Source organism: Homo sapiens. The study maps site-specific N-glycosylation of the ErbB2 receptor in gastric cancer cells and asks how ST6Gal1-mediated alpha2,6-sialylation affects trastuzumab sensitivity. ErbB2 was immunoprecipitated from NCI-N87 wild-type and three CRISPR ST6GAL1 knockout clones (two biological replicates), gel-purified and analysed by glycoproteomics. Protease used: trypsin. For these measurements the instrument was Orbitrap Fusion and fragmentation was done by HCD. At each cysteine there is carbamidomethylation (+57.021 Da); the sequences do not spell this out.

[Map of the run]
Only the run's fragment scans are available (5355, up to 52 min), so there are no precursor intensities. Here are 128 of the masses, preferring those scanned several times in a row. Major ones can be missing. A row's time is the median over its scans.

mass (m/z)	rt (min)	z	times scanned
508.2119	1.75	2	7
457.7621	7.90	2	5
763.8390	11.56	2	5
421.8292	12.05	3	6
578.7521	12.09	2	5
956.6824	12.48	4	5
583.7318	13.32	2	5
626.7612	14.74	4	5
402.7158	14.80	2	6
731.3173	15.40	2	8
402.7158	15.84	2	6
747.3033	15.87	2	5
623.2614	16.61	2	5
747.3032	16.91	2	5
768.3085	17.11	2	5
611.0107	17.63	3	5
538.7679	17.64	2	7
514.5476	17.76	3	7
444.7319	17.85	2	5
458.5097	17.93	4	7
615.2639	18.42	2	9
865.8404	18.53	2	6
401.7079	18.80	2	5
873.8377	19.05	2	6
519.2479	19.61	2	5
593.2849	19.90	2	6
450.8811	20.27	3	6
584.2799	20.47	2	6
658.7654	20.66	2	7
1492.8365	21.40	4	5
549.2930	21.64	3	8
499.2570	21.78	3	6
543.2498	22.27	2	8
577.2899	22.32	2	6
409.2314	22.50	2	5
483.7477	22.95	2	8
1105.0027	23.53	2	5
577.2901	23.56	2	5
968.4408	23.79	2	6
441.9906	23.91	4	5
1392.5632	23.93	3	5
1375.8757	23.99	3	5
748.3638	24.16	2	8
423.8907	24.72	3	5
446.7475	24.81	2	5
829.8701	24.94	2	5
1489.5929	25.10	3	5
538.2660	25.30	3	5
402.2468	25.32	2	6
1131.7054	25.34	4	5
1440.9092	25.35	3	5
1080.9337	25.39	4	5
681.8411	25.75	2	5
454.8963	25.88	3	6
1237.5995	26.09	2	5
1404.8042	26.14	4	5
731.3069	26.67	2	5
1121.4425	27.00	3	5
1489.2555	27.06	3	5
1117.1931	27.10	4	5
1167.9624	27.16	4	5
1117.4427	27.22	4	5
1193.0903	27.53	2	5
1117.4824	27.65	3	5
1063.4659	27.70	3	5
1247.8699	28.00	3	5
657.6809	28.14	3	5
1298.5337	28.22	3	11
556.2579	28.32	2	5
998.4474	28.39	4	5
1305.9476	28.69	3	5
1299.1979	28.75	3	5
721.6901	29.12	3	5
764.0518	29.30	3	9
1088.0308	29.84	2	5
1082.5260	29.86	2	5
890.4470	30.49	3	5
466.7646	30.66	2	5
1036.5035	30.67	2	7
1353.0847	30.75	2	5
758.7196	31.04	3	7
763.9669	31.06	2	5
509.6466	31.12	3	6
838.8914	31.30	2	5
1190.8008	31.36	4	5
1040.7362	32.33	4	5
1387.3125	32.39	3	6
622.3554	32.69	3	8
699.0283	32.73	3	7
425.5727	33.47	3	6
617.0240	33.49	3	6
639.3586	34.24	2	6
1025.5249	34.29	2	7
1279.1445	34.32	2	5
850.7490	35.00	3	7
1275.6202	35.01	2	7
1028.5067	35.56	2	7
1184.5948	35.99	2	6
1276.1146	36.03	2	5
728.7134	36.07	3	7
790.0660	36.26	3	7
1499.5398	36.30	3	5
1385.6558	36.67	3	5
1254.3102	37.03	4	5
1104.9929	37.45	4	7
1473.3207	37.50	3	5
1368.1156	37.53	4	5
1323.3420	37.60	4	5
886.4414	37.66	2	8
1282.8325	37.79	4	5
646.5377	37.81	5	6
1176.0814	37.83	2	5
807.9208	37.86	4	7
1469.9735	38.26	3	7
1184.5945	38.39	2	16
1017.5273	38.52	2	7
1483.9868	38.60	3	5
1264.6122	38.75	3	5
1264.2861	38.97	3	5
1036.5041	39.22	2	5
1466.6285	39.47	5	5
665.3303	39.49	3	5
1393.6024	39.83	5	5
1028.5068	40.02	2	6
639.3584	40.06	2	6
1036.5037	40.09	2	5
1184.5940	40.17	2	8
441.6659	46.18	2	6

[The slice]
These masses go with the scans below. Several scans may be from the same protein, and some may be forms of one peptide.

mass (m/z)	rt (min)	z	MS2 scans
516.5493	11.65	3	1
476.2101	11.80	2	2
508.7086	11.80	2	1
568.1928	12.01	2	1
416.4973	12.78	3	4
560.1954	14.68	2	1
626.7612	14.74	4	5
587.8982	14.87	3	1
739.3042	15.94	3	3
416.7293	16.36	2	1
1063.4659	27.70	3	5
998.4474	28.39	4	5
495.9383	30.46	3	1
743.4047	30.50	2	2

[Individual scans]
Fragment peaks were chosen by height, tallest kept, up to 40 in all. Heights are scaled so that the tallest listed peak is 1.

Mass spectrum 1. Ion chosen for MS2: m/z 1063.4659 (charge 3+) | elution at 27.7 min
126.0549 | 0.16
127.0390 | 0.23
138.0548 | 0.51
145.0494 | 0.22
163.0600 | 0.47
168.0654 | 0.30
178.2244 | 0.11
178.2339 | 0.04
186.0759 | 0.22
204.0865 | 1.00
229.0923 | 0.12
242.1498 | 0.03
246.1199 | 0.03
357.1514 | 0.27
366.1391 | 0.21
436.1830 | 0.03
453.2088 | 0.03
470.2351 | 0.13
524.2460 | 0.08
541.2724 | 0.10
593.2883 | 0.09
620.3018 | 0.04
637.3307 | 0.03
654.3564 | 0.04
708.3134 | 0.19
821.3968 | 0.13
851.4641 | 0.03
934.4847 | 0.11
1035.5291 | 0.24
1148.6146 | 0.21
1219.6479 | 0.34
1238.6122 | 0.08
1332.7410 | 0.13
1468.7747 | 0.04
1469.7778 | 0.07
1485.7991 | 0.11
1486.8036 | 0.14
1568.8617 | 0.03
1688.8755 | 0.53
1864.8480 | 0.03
Match: NNQLALTLIDTN[Glycan:HexNAc2Hex8]R [0.90]
Source protein: Receptor tyrosine-protein kinase erbB-2 (ERBB2, P04626)
Fragment assignments:
138.0548: ox HexNAc fragment
168.0654: ox HexNAc-2H2O
186.0759: ox HexNAc-H2O
204.0865: ox HexNAc
229.0923: b(2)
242.1498: int. QL
357.1514: b(3)
366.1391: ox HexHexNAc
453.2088: b(4)-NH3
470.2351: b(4)
524.2460: b(5)-NH3
541.2724: b(5)
637.3307: b(6)-NH3
654.3564: b(6)
851.4641: b(8)-NH3
1485.7991: Y0
1486.8036: Y0 iso1
1688.8755: Y1

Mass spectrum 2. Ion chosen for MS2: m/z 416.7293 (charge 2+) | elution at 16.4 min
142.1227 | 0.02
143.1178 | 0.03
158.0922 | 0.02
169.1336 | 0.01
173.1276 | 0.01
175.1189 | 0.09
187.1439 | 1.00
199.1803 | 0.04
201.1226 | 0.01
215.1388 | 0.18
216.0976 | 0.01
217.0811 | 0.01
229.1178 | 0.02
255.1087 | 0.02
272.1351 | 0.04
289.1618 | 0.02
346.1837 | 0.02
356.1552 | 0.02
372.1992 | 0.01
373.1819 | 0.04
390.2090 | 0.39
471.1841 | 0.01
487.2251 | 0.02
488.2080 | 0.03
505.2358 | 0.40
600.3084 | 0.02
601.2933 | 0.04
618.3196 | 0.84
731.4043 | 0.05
Match: TLIDTNR [0.99]
Source protein: Receptor tyrosine-protein kinase erbB-2 (ERBB2, P04626)
Fragment assignments:
158.0922: y(1)-NH3
175.1189: y(1)
187.1439: a(2)
201.1226: int. ID-CO
215.1388: b(2)
216.0976: int. TN
217.0811: int. DT
229.1178: int. ID
272.1351: y(2)-NH3
289.1618: y(2)
372.1992: y(3)-H2O
373.1819: y(3)-NH3
390.2090: y(3)
487.2251: y(4)-H2O
488.2080: y(4)-NH3
505.2358: y(4)
600.3084: y(5)-H2O
601.2933: y(5)-NH3
618.3196: y(5)
731.4043: y(6)

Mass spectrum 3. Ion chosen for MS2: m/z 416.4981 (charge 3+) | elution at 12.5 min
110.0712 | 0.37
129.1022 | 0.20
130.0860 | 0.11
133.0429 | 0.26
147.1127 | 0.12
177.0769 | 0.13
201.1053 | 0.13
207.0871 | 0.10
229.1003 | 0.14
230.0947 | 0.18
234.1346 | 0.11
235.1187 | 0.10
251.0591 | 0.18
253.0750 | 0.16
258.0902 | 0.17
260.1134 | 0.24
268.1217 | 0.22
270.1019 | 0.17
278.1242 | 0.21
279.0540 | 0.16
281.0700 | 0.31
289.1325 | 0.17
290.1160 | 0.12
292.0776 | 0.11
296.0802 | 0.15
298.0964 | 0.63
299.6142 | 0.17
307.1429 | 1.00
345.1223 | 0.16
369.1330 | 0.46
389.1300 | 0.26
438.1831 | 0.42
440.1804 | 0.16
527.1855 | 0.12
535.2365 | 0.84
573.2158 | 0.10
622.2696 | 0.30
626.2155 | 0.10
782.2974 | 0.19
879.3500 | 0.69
Match: ACHPCSPMCK [0.99]
Source protein: Receptor tyrosine-protein kinase erbB-2 (ERBB2, P04626)
Fragment assignments:
110.0712: imm H
129.1022: y(1)-H2O
130.0860: y(1)-NH3
133.0429: imm C(cam)
147.1127: y(1)
201.1053: int. PM-CO
229.1003: int. PM
230.0947: int. PC-CO
235.1187: int. HP
258.0902: int. PC
268.1217: y(4)++
270.1019: int. CH-CO
289.1325: y(2)-H2O
290.1160: y(2)-NH3
292.0776: int. MC
298.0964: int. CH
307.1429: y(2)
345.1223: int. PCS
369.1330: b(3)
389.1300: int. PMC
438.1831: y(3)
440.1804: y(7)++
535.2365: y(4)
573.2158: int. PCSPM
622.2696: y(5)
626.2155: b(5)
782.2974: y(6)
879.3500: y(7)

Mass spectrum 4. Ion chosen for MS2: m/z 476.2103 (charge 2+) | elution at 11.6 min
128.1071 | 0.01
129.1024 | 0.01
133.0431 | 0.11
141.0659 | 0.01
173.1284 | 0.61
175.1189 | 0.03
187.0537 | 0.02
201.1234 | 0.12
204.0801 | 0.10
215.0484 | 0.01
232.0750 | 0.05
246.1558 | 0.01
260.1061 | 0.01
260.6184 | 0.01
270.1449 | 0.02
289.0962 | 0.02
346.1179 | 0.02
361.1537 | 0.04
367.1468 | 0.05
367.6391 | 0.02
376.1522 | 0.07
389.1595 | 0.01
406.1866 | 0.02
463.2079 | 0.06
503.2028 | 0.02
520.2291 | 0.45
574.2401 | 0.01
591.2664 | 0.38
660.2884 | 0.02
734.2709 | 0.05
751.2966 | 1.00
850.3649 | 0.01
Match: TVCAGGCAR [0.99]
Source protein: Receptor tyrosine-protein kinase erbB-2 (ERBB2, P04626)
Fragment assignments:
133.0431: imm C(cam)
173.1284: a(2)
175.1189: y(1)
201.1234: b(2)
204.0801: int. CA-CO
232.0750: int. CA
246.1558: y(2)
260.1061: int. VC
260.6184: y(5)++
289.0962: int. CAG
346.1179: int. CAGG
361.1537: b(3)
367.6391: y(7)-NH3++
376.1522: y(7)++
389.1595: y(3)-NH3
406.1866: y(3)
463.2079: y(4)
503.2028: y(5)-NH3
520.2291: y(5)
574.2401: y(6)-NH3
591.2664: y(6)
734.2709: y(7)-NH3
751.2966: y(7)
850.3649: y(8)

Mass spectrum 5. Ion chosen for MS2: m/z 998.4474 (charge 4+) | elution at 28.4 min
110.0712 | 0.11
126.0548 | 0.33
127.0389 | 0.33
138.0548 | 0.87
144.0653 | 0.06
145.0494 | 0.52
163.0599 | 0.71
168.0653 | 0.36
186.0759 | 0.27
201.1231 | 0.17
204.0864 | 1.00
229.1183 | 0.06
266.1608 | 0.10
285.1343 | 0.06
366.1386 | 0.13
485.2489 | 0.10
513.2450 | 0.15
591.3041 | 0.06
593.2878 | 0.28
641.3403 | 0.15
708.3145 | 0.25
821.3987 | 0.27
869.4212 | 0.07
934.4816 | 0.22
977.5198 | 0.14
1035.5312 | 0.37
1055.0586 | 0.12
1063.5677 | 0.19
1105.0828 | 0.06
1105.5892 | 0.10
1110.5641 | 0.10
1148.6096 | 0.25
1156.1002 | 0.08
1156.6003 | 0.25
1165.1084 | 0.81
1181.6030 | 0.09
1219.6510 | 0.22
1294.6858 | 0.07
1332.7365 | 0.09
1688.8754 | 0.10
Match: DIFHKNNQLALTLIDTN[Glycan:HexNAc2Hex9]R [0.90]
Source protein: Receptor tyrosine-protein kinase erbB-2 (ERBB2, P04626)
Fragment assignments:
110.0712: imm H
138.0548: ox HexNAc fragment
144.0653: ox HexNAc fragment
168.0653: ox HexNAc-2H2O
186.0759: ox HexNAc-H2O
201.1231: a(2)
204.0864: ox HexNAc
229.1183: b(2)
266.1608: int. HK
285.1343: int. FH
366.1386: ox HexHexNAc
485.2489: a(4)
513.2450: b(4)
591.3041: b(10)++
641.3403: b(5)
869.4212: b(7)
1063.5677: Y0++
1110.5641: b(9)
1165.1084: Y1++
1181.6030: b(10)
1294.6858: b(11)

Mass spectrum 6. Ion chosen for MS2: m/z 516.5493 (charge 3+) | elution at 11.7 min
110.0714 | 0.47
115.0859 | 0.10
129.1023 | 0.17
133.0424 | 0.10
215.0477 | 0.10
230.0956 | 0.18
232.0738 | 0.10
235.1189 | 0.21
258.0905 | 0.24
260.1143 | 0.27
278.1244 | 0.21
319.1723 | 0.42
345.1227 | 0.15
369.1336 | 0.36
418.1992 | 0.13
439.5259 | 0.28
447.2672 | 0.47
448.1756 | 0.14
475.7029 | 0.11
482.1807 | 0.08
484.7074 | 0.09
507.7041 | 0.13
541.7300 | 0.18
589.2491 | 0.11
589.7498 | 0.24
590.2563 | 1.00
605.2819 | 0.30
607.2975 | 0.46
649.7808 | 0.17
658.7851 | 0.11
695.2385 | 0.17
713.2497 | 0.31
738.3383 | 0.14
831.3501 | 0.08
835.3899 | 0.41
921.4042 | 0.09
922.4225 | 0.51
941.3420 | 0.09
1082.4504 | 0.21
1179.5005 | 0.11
Against scan 3, this peptide measures about 300.15 Da heavier. The peaks in common include scan 3's b(3). Moved by the same mass, divided by the ion's charge: that scan's y(1) to 447.2672 (y(4) here), y(2) to 607.2975 (y(5) here), y(3) to 738.3383 (y(6) here), y(4) to 835.3899 (y(7) here), y(4)++ to 418.1992 (y(7)++ here).
Match: ACHPCSPMCKGSR [0.99]
Source protein: Receptor tyrosine-protein kinase erbB-2 (ERBB2, P04626)
Fragment assignments:
110.0714: imm H
133.0424: imm C(cam)
230.0956: int. PC-CO
232.0738: b(2)
235.1189: int. HP
258.0905: int. PC
319.1723: y(3)
345.1227: int. PCS
369.1336: b(3)
418.1992: y(7)++
439.5259: y(11)+++
447.2672: y(4)
448.1756: b(4)-H2O
482.1807: int. HPCS
541.7300: y(9)++
590.2563: y(10)++
607.2975: y(5)
649.7808: y(11)-H2O++
658.7851: y(11)++
695.2385: b(6)-H2O
713.2497: b(6)
738.3383: y(6)
835.3899: y(7)
922.4225: y(8)
941.3420: b(8)
1082.4504: y(9)
1179.5005: y(10)

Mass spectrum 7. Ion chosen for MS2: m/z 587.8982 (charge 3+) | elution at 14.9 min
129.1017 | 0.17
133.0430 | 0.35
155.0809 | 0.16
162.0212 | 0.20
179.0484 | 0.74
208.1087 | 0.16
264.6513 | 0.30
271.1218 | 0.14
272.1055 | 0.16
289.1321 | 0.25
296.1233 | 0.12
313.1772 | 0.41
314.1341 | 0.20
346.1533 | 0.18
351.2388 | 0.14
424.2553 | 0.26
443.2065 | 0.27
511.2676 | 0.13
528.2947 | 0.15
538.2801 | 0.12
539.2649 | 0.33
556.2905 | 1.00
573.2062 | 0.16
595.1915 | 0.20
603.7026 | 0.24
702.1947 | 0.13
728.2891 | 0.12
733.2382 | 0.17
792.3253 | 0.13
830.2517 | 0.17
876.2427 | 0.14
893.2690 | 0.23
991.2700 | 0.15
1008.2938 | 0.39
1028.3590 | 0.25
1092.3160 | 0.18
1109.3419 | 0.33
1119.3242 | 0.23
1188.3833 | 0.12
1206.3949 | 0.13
Match: CKGPLPTDCCHEQC [0.99]
Source protein: Receptor tyrosine-protein kinase erbB-2 (ERBB2, P04626)
Fragment assignments:
133.0430: a(1)
155.0809: int. GP
179.0484: y(1)
271.1218: b(2)-H2O
272.1055: b(2)-NH3
289.1321: b(2)
296.1233: int. PTD-H2O
314.1341: int. PTD
346.1533: b(3)
443.2065: b(4)
528.2947: a(5)
538.2801: b(5)-H2O
539.2649: b(5)-NH3
556.2905: b(5)
573.2062: y(4)
595.1915: y(9)-NH3++
603.7026: y(9)++
728.2891: b(12)++
733.2382: y(5)
792.3253: b(13)++
876.2427: y(6)-NH3
893.2690: y(6)
991.2700: y(7)-NH3
1008.2938: y(7)
1092.3160: y(8)-NH3
1109.3419: y(8)
1188.3833: y(9)-H2O
1206.3949: y(9)

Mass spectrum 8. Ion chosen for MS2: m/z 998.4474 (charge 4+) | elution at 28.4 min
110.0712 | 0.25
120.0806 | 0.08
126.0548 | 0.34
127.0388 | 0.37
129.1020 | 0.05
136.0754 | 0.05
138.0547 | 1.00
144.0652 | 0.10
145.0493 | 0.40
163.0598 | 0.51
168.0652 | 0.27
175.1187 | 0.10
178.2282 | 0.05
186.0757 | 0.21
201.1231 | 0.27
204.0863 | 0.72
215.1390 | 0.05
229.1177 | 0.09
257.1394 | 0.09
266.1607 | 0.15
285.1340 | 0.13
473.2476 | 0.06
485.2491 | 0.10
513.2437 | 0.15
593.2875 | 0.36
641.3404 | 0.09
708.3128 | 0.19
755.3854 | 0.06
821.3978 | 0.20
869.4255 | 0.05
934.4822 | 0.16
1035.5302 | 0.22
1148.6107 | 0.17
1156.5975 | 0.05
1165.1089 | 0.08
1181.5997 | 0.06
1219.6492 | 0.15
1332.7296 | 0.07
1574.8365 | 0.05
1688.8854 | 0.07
Match: no confident match

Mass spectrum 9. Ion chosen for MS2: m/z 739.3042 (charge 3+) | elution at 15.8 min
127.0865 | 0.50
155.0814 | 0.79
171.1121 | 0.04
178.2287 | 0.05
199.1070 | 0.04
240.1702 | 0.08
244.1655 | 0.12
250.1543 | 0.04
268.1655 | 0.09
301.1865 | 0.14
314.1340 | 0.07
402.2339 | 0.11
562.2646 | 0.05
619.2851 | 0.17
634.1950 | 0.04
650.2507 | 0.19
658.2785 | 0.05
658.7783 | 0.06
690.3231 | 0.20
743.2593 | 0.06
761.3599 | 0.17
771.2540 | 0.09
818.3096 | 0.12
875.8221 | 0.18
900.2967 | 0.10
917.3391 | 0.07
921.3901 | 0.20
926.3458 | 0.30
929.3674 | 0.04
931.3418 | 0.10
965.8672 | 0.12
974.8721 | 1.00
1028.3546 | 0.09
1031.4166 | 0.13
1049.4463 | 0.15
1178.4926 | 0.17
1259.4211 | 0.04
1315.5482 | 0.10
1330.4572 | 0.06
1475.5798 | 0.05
Match: GPLPTDCCHEQCAAGCTGPK [0.99]
Source protein: Receptor tyrosine-protein kinase erbB-2 (ERBB2, P04626)
Fragment assignments:
127.0865: a(2)
155.0814: b(2)
171.1121: int. PT-CO
199.1070: int. PT
240.1702: a(3)
244.1655: y(2)
250.1543: b(3)-H2O
268.1655: b(3)
301.1865: y(3)
314.1340: int. PTD
402.2339: y(4)
562.2646: y(5)
619.2851: y(6)
634.1950: int. PTDCC
650.2507: y(17)+++
658.2785: y(12)++
658.7783: y(12)++ iso1
690.3231: y(7)
761.3599: y(8)
771.2540: int. PTDCCH
818.3096: y(14)++
875.8221: y(15)++
917.3391: y(16)-H2O++
921.3901: y(9)
926.3458: y(16)++
965.8672: y(17)-H2O++
974.8721: y(17)++
1031.4166: y(18)++
1049.4463: y(10)
1178.4926: y(11)
1315.5482: y(12)
1475.5798: y(13)

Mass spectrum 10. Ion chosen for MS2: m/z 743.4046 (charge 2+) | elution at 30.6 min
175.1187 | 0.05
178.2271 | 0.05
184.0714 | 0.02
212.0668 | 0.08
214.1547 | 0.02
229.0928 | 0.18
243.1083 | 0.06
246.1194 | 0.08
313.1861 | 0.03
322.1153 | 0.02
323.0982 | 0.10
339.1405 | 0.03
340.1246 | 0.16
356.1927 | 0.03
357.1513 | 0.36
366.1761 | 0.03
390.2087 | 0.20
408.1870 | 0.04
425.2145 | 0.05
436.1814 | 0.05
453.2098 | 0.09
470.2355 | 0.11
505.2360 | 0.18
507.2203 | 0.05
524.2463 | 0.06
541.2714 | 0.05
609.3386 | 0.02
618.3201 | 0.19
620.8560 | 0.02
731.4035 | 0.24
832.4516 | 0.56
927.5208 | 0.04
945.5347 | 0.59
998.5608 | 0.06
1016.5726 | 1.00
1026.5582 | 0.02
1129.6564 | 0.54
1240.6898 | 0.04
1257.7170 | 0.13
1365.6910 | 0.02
Against scan 2, this peptide measures about 653.35 Da heavier. Shared peaks include scan 2's y(1), y(3), y(4), y(5) and y(6).
Match: NNQLALTLIDTNR [0.99]
Source protein: Receptor tyrosine-protein kinase erbB-2 (ERBB2, P04626)
Fragment assignments:
175.1187: y(1)
212.0668: b(2)-NH3
229.0928: b(2)
243.1083: int. NQ
313.1861: int. QLA
339.1405: b(3)-H2O
340.1246: b(3)-NH3
356.1927: int. NQL
357.1513: b(3)
390.2087: y(3)
453.2098: b(4)-NH3
470.2355: b(4)
505.2360: y(4)
524.2463: b(5)-NH3
541.2714: b(5)
618.3201: y(5)
731.4035: y(6)
832.4516: y(7)
927.5208: y(8)-H2O
945.5347: y(8)
998.5608: y(9)-H2O
1016.5726: y(9)
1129.6564: y(10)
1240.6898: y(11)-NH3
1257.7170: y(11)

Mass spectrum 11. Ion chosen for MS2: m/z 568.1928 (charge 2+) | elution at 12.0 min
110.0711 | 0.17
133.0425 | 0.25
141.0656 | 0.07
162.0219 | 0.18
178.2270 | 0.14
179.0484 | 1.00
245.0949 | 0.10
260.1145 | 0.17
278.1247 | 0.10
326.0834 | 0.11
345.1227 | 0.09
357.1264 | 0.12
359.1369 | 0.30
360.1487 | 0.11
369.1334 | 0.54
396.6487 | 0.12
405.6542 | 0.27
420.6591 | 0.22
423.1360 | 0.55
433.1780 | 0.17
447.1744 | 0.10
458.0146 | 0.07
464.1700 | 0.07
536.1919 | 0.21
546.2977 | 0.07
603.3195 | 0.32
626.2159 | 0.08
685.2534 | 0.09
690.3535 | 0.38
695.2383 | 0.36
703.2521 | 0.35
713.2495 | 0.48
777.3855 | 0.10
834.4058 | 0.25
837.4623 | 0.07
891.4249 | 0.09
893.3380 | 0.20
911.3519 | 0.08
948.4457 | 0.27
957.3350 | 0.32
Relative to scan 3, the neutral mass is about 112.10 Da lighter. The peaks in common include scan 3's b(3) and b(5). Moved by the same mass: scan 3's y(3) to 326.0834 (y(2) here), y(4) to 423.1360 (y(3) here).
Match: ACHPCSPM[Oxidation]C [0.99]
Source protein: Receptor tyrosine-protein kinase erbB-2 (ERBB2, P04626)
Fragment assignments:
110.0711: imm H
133.0425: imm C(cam)
179.0484: y(1)
245.0949: int. PM[Oxidation]
326.0834: y(2)
345.1227: int. PCS
357.1264: b(6)++
359.1369: y(3)-CH4SO
369.1334: b(3)
396.6487: b(7)-H2O++
405.6542: b(7)++
423.1360: y(3)
536.1919: prec-CH4SO++
626.2159: b(5)
685.2534: a(6)
695.2383: b(6)-H2O
703.2521: y(6)-CH4SO
713.2495: b(6)
893.3380: b(8)-CH4SO
957.3350: b(8)

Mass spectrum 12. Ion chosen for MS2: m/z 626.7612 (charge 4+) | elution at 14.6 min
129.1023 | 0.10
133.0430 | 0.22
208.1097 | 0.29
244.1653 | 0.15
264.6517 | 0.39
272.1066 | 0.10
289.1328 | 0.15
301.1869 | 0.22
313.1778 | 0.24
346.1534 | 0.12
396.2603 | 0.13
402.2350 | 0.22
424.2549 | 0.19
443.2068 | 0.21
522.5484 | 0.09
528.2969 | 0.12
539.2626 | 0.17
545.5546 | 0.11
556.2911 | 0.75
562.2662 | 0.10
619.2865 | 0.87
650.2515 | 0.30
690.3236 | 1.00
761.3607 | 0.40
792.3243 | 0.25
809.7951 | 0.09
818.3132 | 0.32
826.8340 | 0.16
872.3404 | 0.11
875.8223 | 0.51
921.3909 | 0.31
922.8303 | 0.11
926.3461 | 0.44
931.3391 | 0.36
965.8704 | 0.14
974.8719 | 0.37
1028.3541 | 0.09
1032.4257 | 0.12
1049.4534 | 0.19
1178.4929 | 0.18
Against scan 9, the neutral mass is about 288.12 Da heavier. The peaks in common include that scan's y(9), y(10), y(11), y(14)++, y(15)++, y(16)++, y(17)++ and y(17)+++. Moved by the same mass: that scan's b(2) to 443.2068 (b(4) here), b(3) to 556.2911 (b(5) here).
Match: CKGPLPTDCCHEQCAAGCTGPK [0.99]
Source protein: Receptor tyrosine-protein kinase erbB-2 (ERBB2, P04626)
Fragment assignments:
129.1023: y(1)-H2O
133.0430: a(1)
244.1653: y(2)
272.1066: b(2)-NH3
289.1328: b(2)
301.1869: y(3)
346.1534: b(3)
396.2603: int. KGPL
402.2350: y(4)
443.2068: b(4)
528.2969: a(5)
539.2626: b(5)-NH3
556.2911: b(5)
562.2662: y(5)
619.2865: y(6)
650.2515: y(17)+++
690.3236: y(7)
761.3607: y(8)
792.3243: b(13)++
809.7951: y(14)-NH3++
818.3132: y(14)++
872.3404: b(14)++
875.8223: y(15)++
921.3909: y(9)
926.3461: y(16)++
965.8704: y(17)-H2O++
974.8719: y(17)++
1032.4257: y(10)-NH3
1049.4534: y(10)
1178.4929: y(11)

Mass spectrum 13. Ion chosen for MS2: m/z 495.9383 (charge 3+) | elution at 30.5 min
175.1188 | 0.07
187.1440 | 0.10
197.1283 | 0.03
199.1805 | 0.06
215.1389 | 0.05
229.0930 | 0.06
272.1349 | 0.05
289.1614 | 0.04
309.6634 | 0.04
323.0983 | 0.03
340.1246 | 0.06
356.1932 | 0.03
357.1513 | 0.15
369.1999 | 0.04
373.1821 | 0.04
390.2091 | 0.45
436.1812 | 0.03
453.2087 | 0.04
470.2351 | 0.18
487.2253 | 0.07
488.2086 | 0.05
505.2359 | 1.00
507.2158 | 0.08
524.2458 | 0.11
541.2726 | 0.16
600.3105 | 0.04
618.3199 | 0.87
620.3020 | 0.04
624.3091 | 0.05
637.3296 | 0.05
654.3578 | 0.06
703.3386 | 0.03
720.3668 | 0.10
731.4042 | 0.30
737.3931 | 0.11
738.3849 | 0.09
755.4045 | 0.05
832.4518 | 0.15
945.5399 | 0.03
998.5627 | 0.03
Same neutral mass as scan 10, in a different charge state and at about the same time. The peaks in common include that scan's b(5), y(1), y(3), y(4), y(5), y(6), y(7) and y(8).
Match: NNQLALTLIDTNR [0.99]
Source protein: Receptor tyrosine-protein kinase erbB-2 (ERBB2, P04626)
Fragment assignments:
175.1188: y(1)
187.1440: int. LT-CO
197.1283: int. LT-H2O
215.1389: int. LT
229.0930: b(2)
272.1349: y(2)-NH3
289.1614: y(2)
309.6634: y(5)++
340.1246: b(3)-NH3
356.1932: int. NQL
357.1513: b(3)
373.1821: y(3)-NH3
390.2091: y(3)
453.2087: b(4)-NH3
470.2351: b(4)
487.2253: y(4)-H2O
488.2086: y(4)-NH3
505.2359: y(4)
524.2458: b(5)-NH3
541.2726: b(5)
600.3105: y(5)-H2O
618.3199: y(5)
637.3296: b(6)-NH3
654.3578: b(6)
731.4042: y(6)
737.3931: b(7)-H2O
738.3849: b(7)-NH3
755.4045: b(7)
832.4518: y(7)
945.5399: y(8)
998.5627: y(9)-H2O

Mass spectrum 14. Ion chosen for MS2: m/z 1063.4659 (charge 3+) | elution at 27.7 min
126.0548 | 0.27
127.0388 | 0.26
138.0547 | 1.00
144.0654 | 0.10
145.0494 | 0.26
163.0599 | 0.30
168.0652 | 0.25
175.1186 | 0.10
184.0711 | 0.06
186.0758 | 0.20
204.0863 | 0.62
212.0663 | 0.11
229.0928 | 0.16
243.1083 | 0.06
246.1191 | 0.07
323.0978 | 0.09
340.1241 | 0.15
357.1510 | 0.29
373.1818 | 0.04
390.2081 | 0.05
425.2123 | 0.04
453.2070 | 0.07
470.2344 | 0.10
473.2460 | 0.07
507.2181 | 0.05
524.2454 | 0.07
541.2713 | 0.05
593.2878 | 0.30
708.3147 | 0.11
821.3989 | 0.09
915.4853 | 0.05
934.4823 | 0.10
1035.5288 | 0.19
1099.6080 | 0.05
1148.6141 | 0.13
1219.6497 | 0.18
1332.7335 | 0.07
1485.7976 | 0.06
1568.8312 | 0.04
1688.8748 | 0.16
Match: NNQLALTLIDTN[Glycan:HexNAc2Hex8]R [0.90]
Source protein: Receptor tyrosine-protein kinase erbB-2 (ERBB2, P04626)
Fragment assignments:
138.0547: ox HexNAc fragment
144.0654: ox HexNAc fragment
168.0652: ox HexNAc-2H2O
175.1186: y(1)
186.0758: ox HexNAc-H2O
204.0863: ox HexNAc
212.0663: b(2)-NH3
229.0928: b(2)
243.1083: int. NQ
340.1241: b(3)-NH3
357.1510: b(3)
373.1818: y(3)-NH3
390.2081: y(3)
453.2070: b(4)-NH3
470.2344: b(4)
524.2454: b(5)-NH3
541.2713: b(5)
1485.7976: Y0
1688.8748: Y1

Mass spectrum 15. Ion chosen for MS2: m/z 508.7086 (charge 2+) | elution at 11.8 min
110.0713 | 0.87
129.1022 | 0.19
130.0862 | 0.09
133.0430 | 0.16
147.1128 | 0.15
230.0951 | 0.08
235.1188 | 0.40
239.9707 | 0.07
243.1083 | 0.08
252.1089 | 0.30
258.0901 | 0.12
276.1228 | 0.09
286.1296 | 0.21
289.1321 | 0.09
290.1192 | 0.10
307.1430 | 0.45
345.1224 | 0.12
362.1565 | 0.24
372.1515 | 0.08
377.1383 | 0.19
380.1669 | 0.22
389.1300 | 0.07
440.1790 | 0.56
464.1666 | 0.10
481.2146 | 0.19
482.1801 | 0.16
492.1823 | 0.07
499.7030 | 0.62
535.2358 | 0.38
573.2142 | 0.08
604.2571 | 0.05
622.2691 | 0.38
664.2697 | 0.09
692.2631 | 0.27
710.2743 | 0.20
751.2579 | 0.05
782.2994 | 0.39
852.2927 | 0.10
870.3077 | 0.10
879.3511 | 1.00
Against scan 3, the neutral mass is about 231.07 Da lighter. Shared peaks include that scan's y(1), y(2), y(4), y(5), y(6), y(7) and y(7)++.
Match: HPCSPMCK [0.99]
Source protein: Receptor tyrosine-protein kinase erbB-2 (ERBB2, P04626)
Fragment assignments:
110.0713: imm H
129.1022: y(1)-H2O
130.0862: y(1)-NH3
133.0430: imm C(cam)
147.1128: y(1)
230.0951: int. PC-CO
235.1188: b(2)
258.0901: int. PC
289.1321: y(2)-H2O
290.1192: b(5)++
307.1430: y(2)
345.1224: int. PCS
377.1383: b(3)-H2O
389.1300: int. PMC
440.1790: y(7)++
464.1666: b(4)-H2O
482.1801: b(4)
499.7030: prec-H2O++
535.2358: y(4)
573.2142: int. PCSPM
604.2571: y(5)-H2O
622.2691: y(5)
692.2631: b(6)-H2O
710.2743: b(6)
782.2994: y(6)
852.2927: b(7)-H2O
870.3077: b(7)
879.3511: y(7)

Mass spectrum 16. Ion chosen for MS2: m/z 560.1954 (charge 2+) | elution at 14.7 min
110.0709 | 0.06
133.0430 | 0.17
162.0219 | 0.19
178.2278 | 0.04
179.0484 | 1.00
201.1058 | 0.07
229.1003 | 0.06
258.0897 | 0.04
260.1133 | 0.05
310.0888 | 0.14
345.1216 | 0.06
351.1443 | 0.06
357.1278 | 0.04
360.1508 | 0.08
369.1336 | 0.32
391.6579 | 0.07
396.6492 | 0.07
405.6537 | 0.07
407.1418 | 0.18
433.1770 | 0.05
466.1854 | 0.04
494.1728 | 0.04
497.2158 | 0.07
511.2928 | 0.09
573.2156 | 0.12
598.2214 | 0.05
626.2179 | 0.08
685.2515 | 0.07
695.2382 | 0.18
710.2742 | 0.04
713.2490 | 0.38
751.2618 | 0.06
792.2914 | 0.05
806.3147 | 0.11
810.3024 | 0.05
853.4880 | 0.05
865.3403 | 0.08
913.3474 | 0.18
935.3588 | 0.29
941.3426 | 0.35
Against scan 11, the neutral mass is about 15.99 Da lighter. The peaks in common include that scan's b(3), b(5), b(6), b(6)++, b(7)++ and y(1). Shifted by that mass: scan 11's b(8) to 941.3426, y(2) to 310.0888, y(3) to 407.1418.
Match: ACHPCSPMC [0.99]
Source protein: Receptor tyrosine-protein kinase erbB-2 (ERBB2, P04626)
Fragment assignments:
110.0709: imm H
133.0430: imm C(cam)
179.0484: y(1)
201.1058: int. PM-CO
229.1003: int. PM
258.0897: int. PC
310.0888: y(2)
345.1216: int. PCS
357.1278: b(6)++
369.1336: b(3)
396.6492: b(7)-H2O++
405.6537: b(7)++
407.1418: y(3)
466.1854: b(4)
494.1728: y(4)
573.2156: int. PCSPM
598.2214: a(5)
626.2179: b(5)
685.2515: a(6)
695.2382: b(6)-H2O
713.2490: b(6)
751.2618: y(6)
792.2914: b(7)-H2O
810.3024: b(7)
913.3474: a(8)
941.3426: b(8)

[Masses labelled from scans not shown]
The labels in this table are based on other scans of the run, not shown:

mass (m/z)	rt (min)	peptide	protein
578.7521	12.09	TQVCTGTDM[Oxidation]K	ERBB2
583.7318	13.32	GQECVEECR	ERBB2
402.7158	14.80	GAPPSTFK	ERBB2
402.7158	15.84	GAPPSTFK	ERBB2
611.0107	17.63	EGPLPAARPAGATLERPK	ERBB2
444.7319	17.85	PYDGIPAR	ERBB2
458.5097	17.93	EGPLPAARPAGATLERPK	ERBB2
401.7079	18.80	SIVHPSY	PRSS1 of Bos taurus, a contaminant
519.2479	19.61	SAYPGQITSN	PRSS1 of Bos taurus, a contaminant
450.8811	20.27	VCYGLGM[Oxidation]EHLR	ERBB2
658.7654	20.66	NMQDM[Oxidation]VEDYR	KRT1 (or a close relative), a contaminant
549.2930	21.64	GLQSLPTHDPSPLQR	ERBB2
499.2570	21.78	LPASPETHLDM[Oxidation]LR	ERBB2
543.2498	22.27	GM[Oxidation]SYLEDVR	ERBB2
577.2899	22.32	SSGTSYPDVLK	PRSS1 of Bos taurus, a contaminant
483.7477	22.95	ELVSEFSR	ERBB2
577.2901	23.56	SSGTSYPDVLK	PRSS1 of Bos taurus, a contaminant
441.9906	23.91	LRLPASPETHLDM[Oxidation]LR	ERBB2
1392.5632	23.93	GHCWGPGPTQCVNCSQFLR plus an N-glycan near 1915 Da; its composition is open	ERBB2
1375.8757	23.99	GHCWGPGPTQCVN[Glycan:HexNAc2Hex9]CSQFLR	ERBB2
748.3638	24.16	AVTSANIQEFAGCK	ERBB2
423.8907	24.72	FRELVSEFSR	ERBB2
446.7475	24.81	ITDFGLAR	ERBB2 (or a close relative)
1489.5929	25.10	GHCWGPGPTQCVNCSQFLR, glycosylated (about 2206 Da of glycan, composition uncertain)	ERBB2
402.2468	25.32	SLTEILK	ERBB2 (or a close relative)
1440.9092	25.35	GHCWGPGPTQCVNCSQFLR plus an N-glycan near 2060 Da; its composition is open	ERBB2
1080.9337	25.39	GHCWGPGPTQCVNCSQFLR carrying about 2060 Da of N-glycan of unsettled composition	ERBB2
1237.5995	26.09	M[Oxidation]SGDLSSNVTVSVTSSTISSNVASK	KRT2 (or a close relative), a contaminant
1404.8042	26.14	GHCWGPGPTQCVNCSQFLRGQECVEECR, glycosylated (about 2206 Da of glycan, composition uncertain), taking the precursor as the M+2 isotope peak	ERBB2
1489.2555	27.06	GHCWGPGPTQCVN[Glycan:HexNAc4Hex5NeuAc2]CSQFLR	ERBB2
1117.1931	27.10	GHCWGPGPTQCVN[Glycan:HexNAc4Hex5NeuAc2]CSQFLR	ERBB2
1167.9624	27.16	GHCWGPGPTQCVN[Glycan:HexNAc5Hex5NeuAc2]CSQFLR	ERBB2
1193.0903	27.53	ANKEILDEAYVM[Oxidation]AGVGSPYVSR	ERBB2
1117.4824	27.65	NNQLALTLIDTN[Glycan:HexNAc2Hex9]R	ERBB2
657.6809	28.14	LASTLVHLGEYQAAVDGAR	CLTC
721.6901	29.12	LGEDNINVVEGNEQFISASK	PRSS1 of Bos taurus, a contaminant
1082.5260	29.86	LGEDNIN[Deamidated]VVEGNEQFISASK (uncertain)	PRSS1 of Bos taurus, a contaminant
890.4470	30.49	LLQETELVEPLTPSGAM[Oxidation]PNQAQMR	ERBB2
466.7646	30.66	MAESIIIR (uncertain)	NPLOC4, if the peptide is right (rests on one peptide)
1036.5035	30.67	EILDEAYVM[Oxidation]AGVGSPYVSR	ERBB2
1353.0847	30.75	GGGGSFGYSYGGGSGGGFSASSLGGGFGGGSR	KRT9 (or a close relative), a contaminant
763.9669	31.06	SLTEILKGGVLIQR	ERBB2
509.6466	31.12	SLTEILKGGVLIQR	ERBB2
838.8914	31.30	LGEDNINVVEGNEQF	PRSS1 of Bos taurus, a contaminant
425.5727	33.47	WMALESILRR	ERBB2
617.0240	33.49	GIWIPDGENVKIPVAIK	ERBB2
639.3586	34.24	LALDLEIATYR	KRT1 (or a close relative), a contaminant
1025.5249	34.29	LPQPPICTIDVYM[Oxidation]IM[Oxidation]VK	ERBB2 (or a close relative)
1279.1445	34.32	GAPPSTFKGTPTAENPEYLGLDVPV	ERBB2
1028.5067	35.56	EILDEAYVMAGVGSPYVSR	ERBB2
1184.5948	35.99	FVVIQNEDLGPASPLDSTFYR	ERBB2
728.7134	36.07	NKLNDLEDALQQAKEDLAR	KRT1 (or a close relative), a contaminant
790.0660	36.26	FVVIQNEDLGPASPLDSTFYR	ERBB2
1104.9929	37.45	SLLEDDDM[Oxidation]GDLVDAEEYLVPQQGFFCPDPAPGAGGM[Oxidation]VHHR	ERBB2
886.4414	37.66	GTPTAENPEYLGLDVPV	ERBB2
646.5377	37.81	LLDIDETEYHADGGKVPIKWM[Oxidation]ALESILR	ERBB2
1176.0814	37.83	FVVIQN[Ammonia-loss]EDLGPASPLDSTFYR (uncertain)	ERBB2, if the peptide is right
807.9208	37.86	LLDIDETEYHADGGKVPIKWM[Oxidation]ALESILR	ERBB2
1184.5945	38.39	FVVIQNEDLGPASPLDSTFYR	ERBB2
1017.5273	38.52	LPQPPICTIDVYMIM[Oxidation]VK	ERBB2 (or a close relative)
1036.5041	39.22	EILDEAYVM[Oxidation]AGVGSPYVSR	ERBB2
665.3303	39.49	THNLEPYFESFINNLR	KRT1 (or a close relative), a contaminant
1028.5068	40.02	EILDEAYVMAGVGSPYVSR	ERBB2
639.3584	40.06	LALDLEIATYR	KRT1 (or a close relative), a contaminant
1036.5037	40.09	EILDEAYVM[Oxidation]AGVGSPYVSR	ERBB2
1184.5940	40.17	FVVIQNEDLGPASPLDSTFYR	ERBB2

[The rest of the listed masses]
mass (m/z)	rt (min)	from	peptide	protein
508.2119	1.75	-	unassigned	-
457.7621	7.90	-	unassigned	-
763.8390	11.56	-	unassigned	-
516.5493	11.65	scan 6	ACHPCSPMCKGSR	ERBB2
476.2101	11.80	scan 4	TVCAGGCAR	ERBB2
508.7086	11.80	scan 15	HPCSPMCK	ERBB2
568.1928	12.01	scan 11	ACHPCSPM[Oxidation]C	ERBB2
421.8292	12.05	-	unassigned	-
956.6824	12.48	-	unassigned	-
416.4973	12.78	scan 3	ACHPCSPMCK	ERBB2
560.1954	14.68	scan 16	ACHPCSPMC	ERBB2
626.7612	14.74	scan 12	CKGPLPTDCCHEQCAAGCTGPK	ERBB2
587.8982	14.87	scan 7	CKGPLPTDCCHEQC	ERBB2
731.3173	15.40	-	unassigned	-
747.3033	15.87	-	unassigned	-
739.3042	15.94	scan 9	GPLPTDCCHEQCAAGCTGPK	ERBB2
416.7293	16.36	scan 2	TLIDTNR	ERBB2
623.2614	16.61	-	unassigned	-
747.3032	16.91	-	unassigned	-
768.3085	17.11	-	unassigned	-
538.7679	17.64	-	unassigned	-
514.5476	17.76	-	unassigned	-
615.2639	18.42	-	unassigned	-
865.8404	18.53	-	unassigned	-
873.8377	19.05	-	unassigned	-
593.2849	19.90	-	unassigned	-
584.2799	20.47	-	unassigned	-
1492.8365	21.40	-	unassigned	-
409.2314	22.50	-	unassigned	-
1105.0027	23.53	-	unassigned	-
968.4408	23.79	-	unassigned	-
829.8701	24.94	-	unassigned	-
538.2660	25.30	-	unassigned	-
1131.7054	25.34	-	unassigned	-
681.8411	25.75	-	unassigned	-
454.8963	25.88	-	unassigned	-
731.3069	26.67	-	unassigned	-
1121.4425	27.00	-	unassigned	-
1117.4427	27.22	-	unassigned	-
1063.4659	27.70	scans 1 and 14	NNQLALTLIDTN[Glycan:HexNAc2Hex8]R	ERBB2
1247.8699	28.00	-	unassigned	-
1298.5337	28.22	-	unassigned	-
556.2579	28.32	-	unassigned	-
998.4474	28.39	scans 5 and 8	DIFHKNNQLALTLIDTN[Glycan:HexNAc2Hex9]R	ERBB2
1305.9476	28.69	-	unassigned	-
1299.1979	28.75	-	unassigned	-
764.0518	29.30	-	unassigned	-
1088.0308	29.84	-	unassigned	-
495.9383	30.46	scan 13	NNQLALTLIDTNR	ERBB2
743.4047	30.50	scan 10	NNQLALTLIDTNR	ERBB2
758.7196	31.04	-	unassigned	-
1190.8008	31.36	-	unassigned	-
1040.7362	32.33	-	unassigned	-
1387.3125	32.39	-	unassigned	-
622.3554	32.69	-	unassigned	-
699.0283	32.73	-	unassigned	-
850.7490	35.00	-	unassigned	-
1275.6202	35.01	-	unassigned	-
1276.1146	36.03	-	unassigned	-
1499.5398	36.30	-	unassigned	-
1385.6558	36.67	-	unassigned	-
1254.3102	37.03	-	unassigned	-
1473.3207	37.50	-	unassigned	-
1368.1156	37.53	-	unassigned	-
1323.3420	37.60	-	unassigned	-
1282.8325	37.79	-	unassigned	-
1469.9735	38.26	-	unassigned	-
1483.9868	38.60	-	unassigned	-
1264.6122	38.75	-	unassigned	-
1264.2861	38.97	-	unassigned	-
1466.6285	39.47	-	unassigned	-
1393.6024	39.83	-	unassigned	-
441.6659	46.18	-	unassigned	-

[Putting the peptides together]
- Scans 1, 2, 3, 4, 5, 6, 7, 9, 10, 11, 12, 13, 14, 15 and 16: 11 peptides of Receptor tyrosine-protein kinase erbB-2 (ERBB2, P04626). These scans cover residues 171-188, 191-203 and 218-248 of its 1255 residues.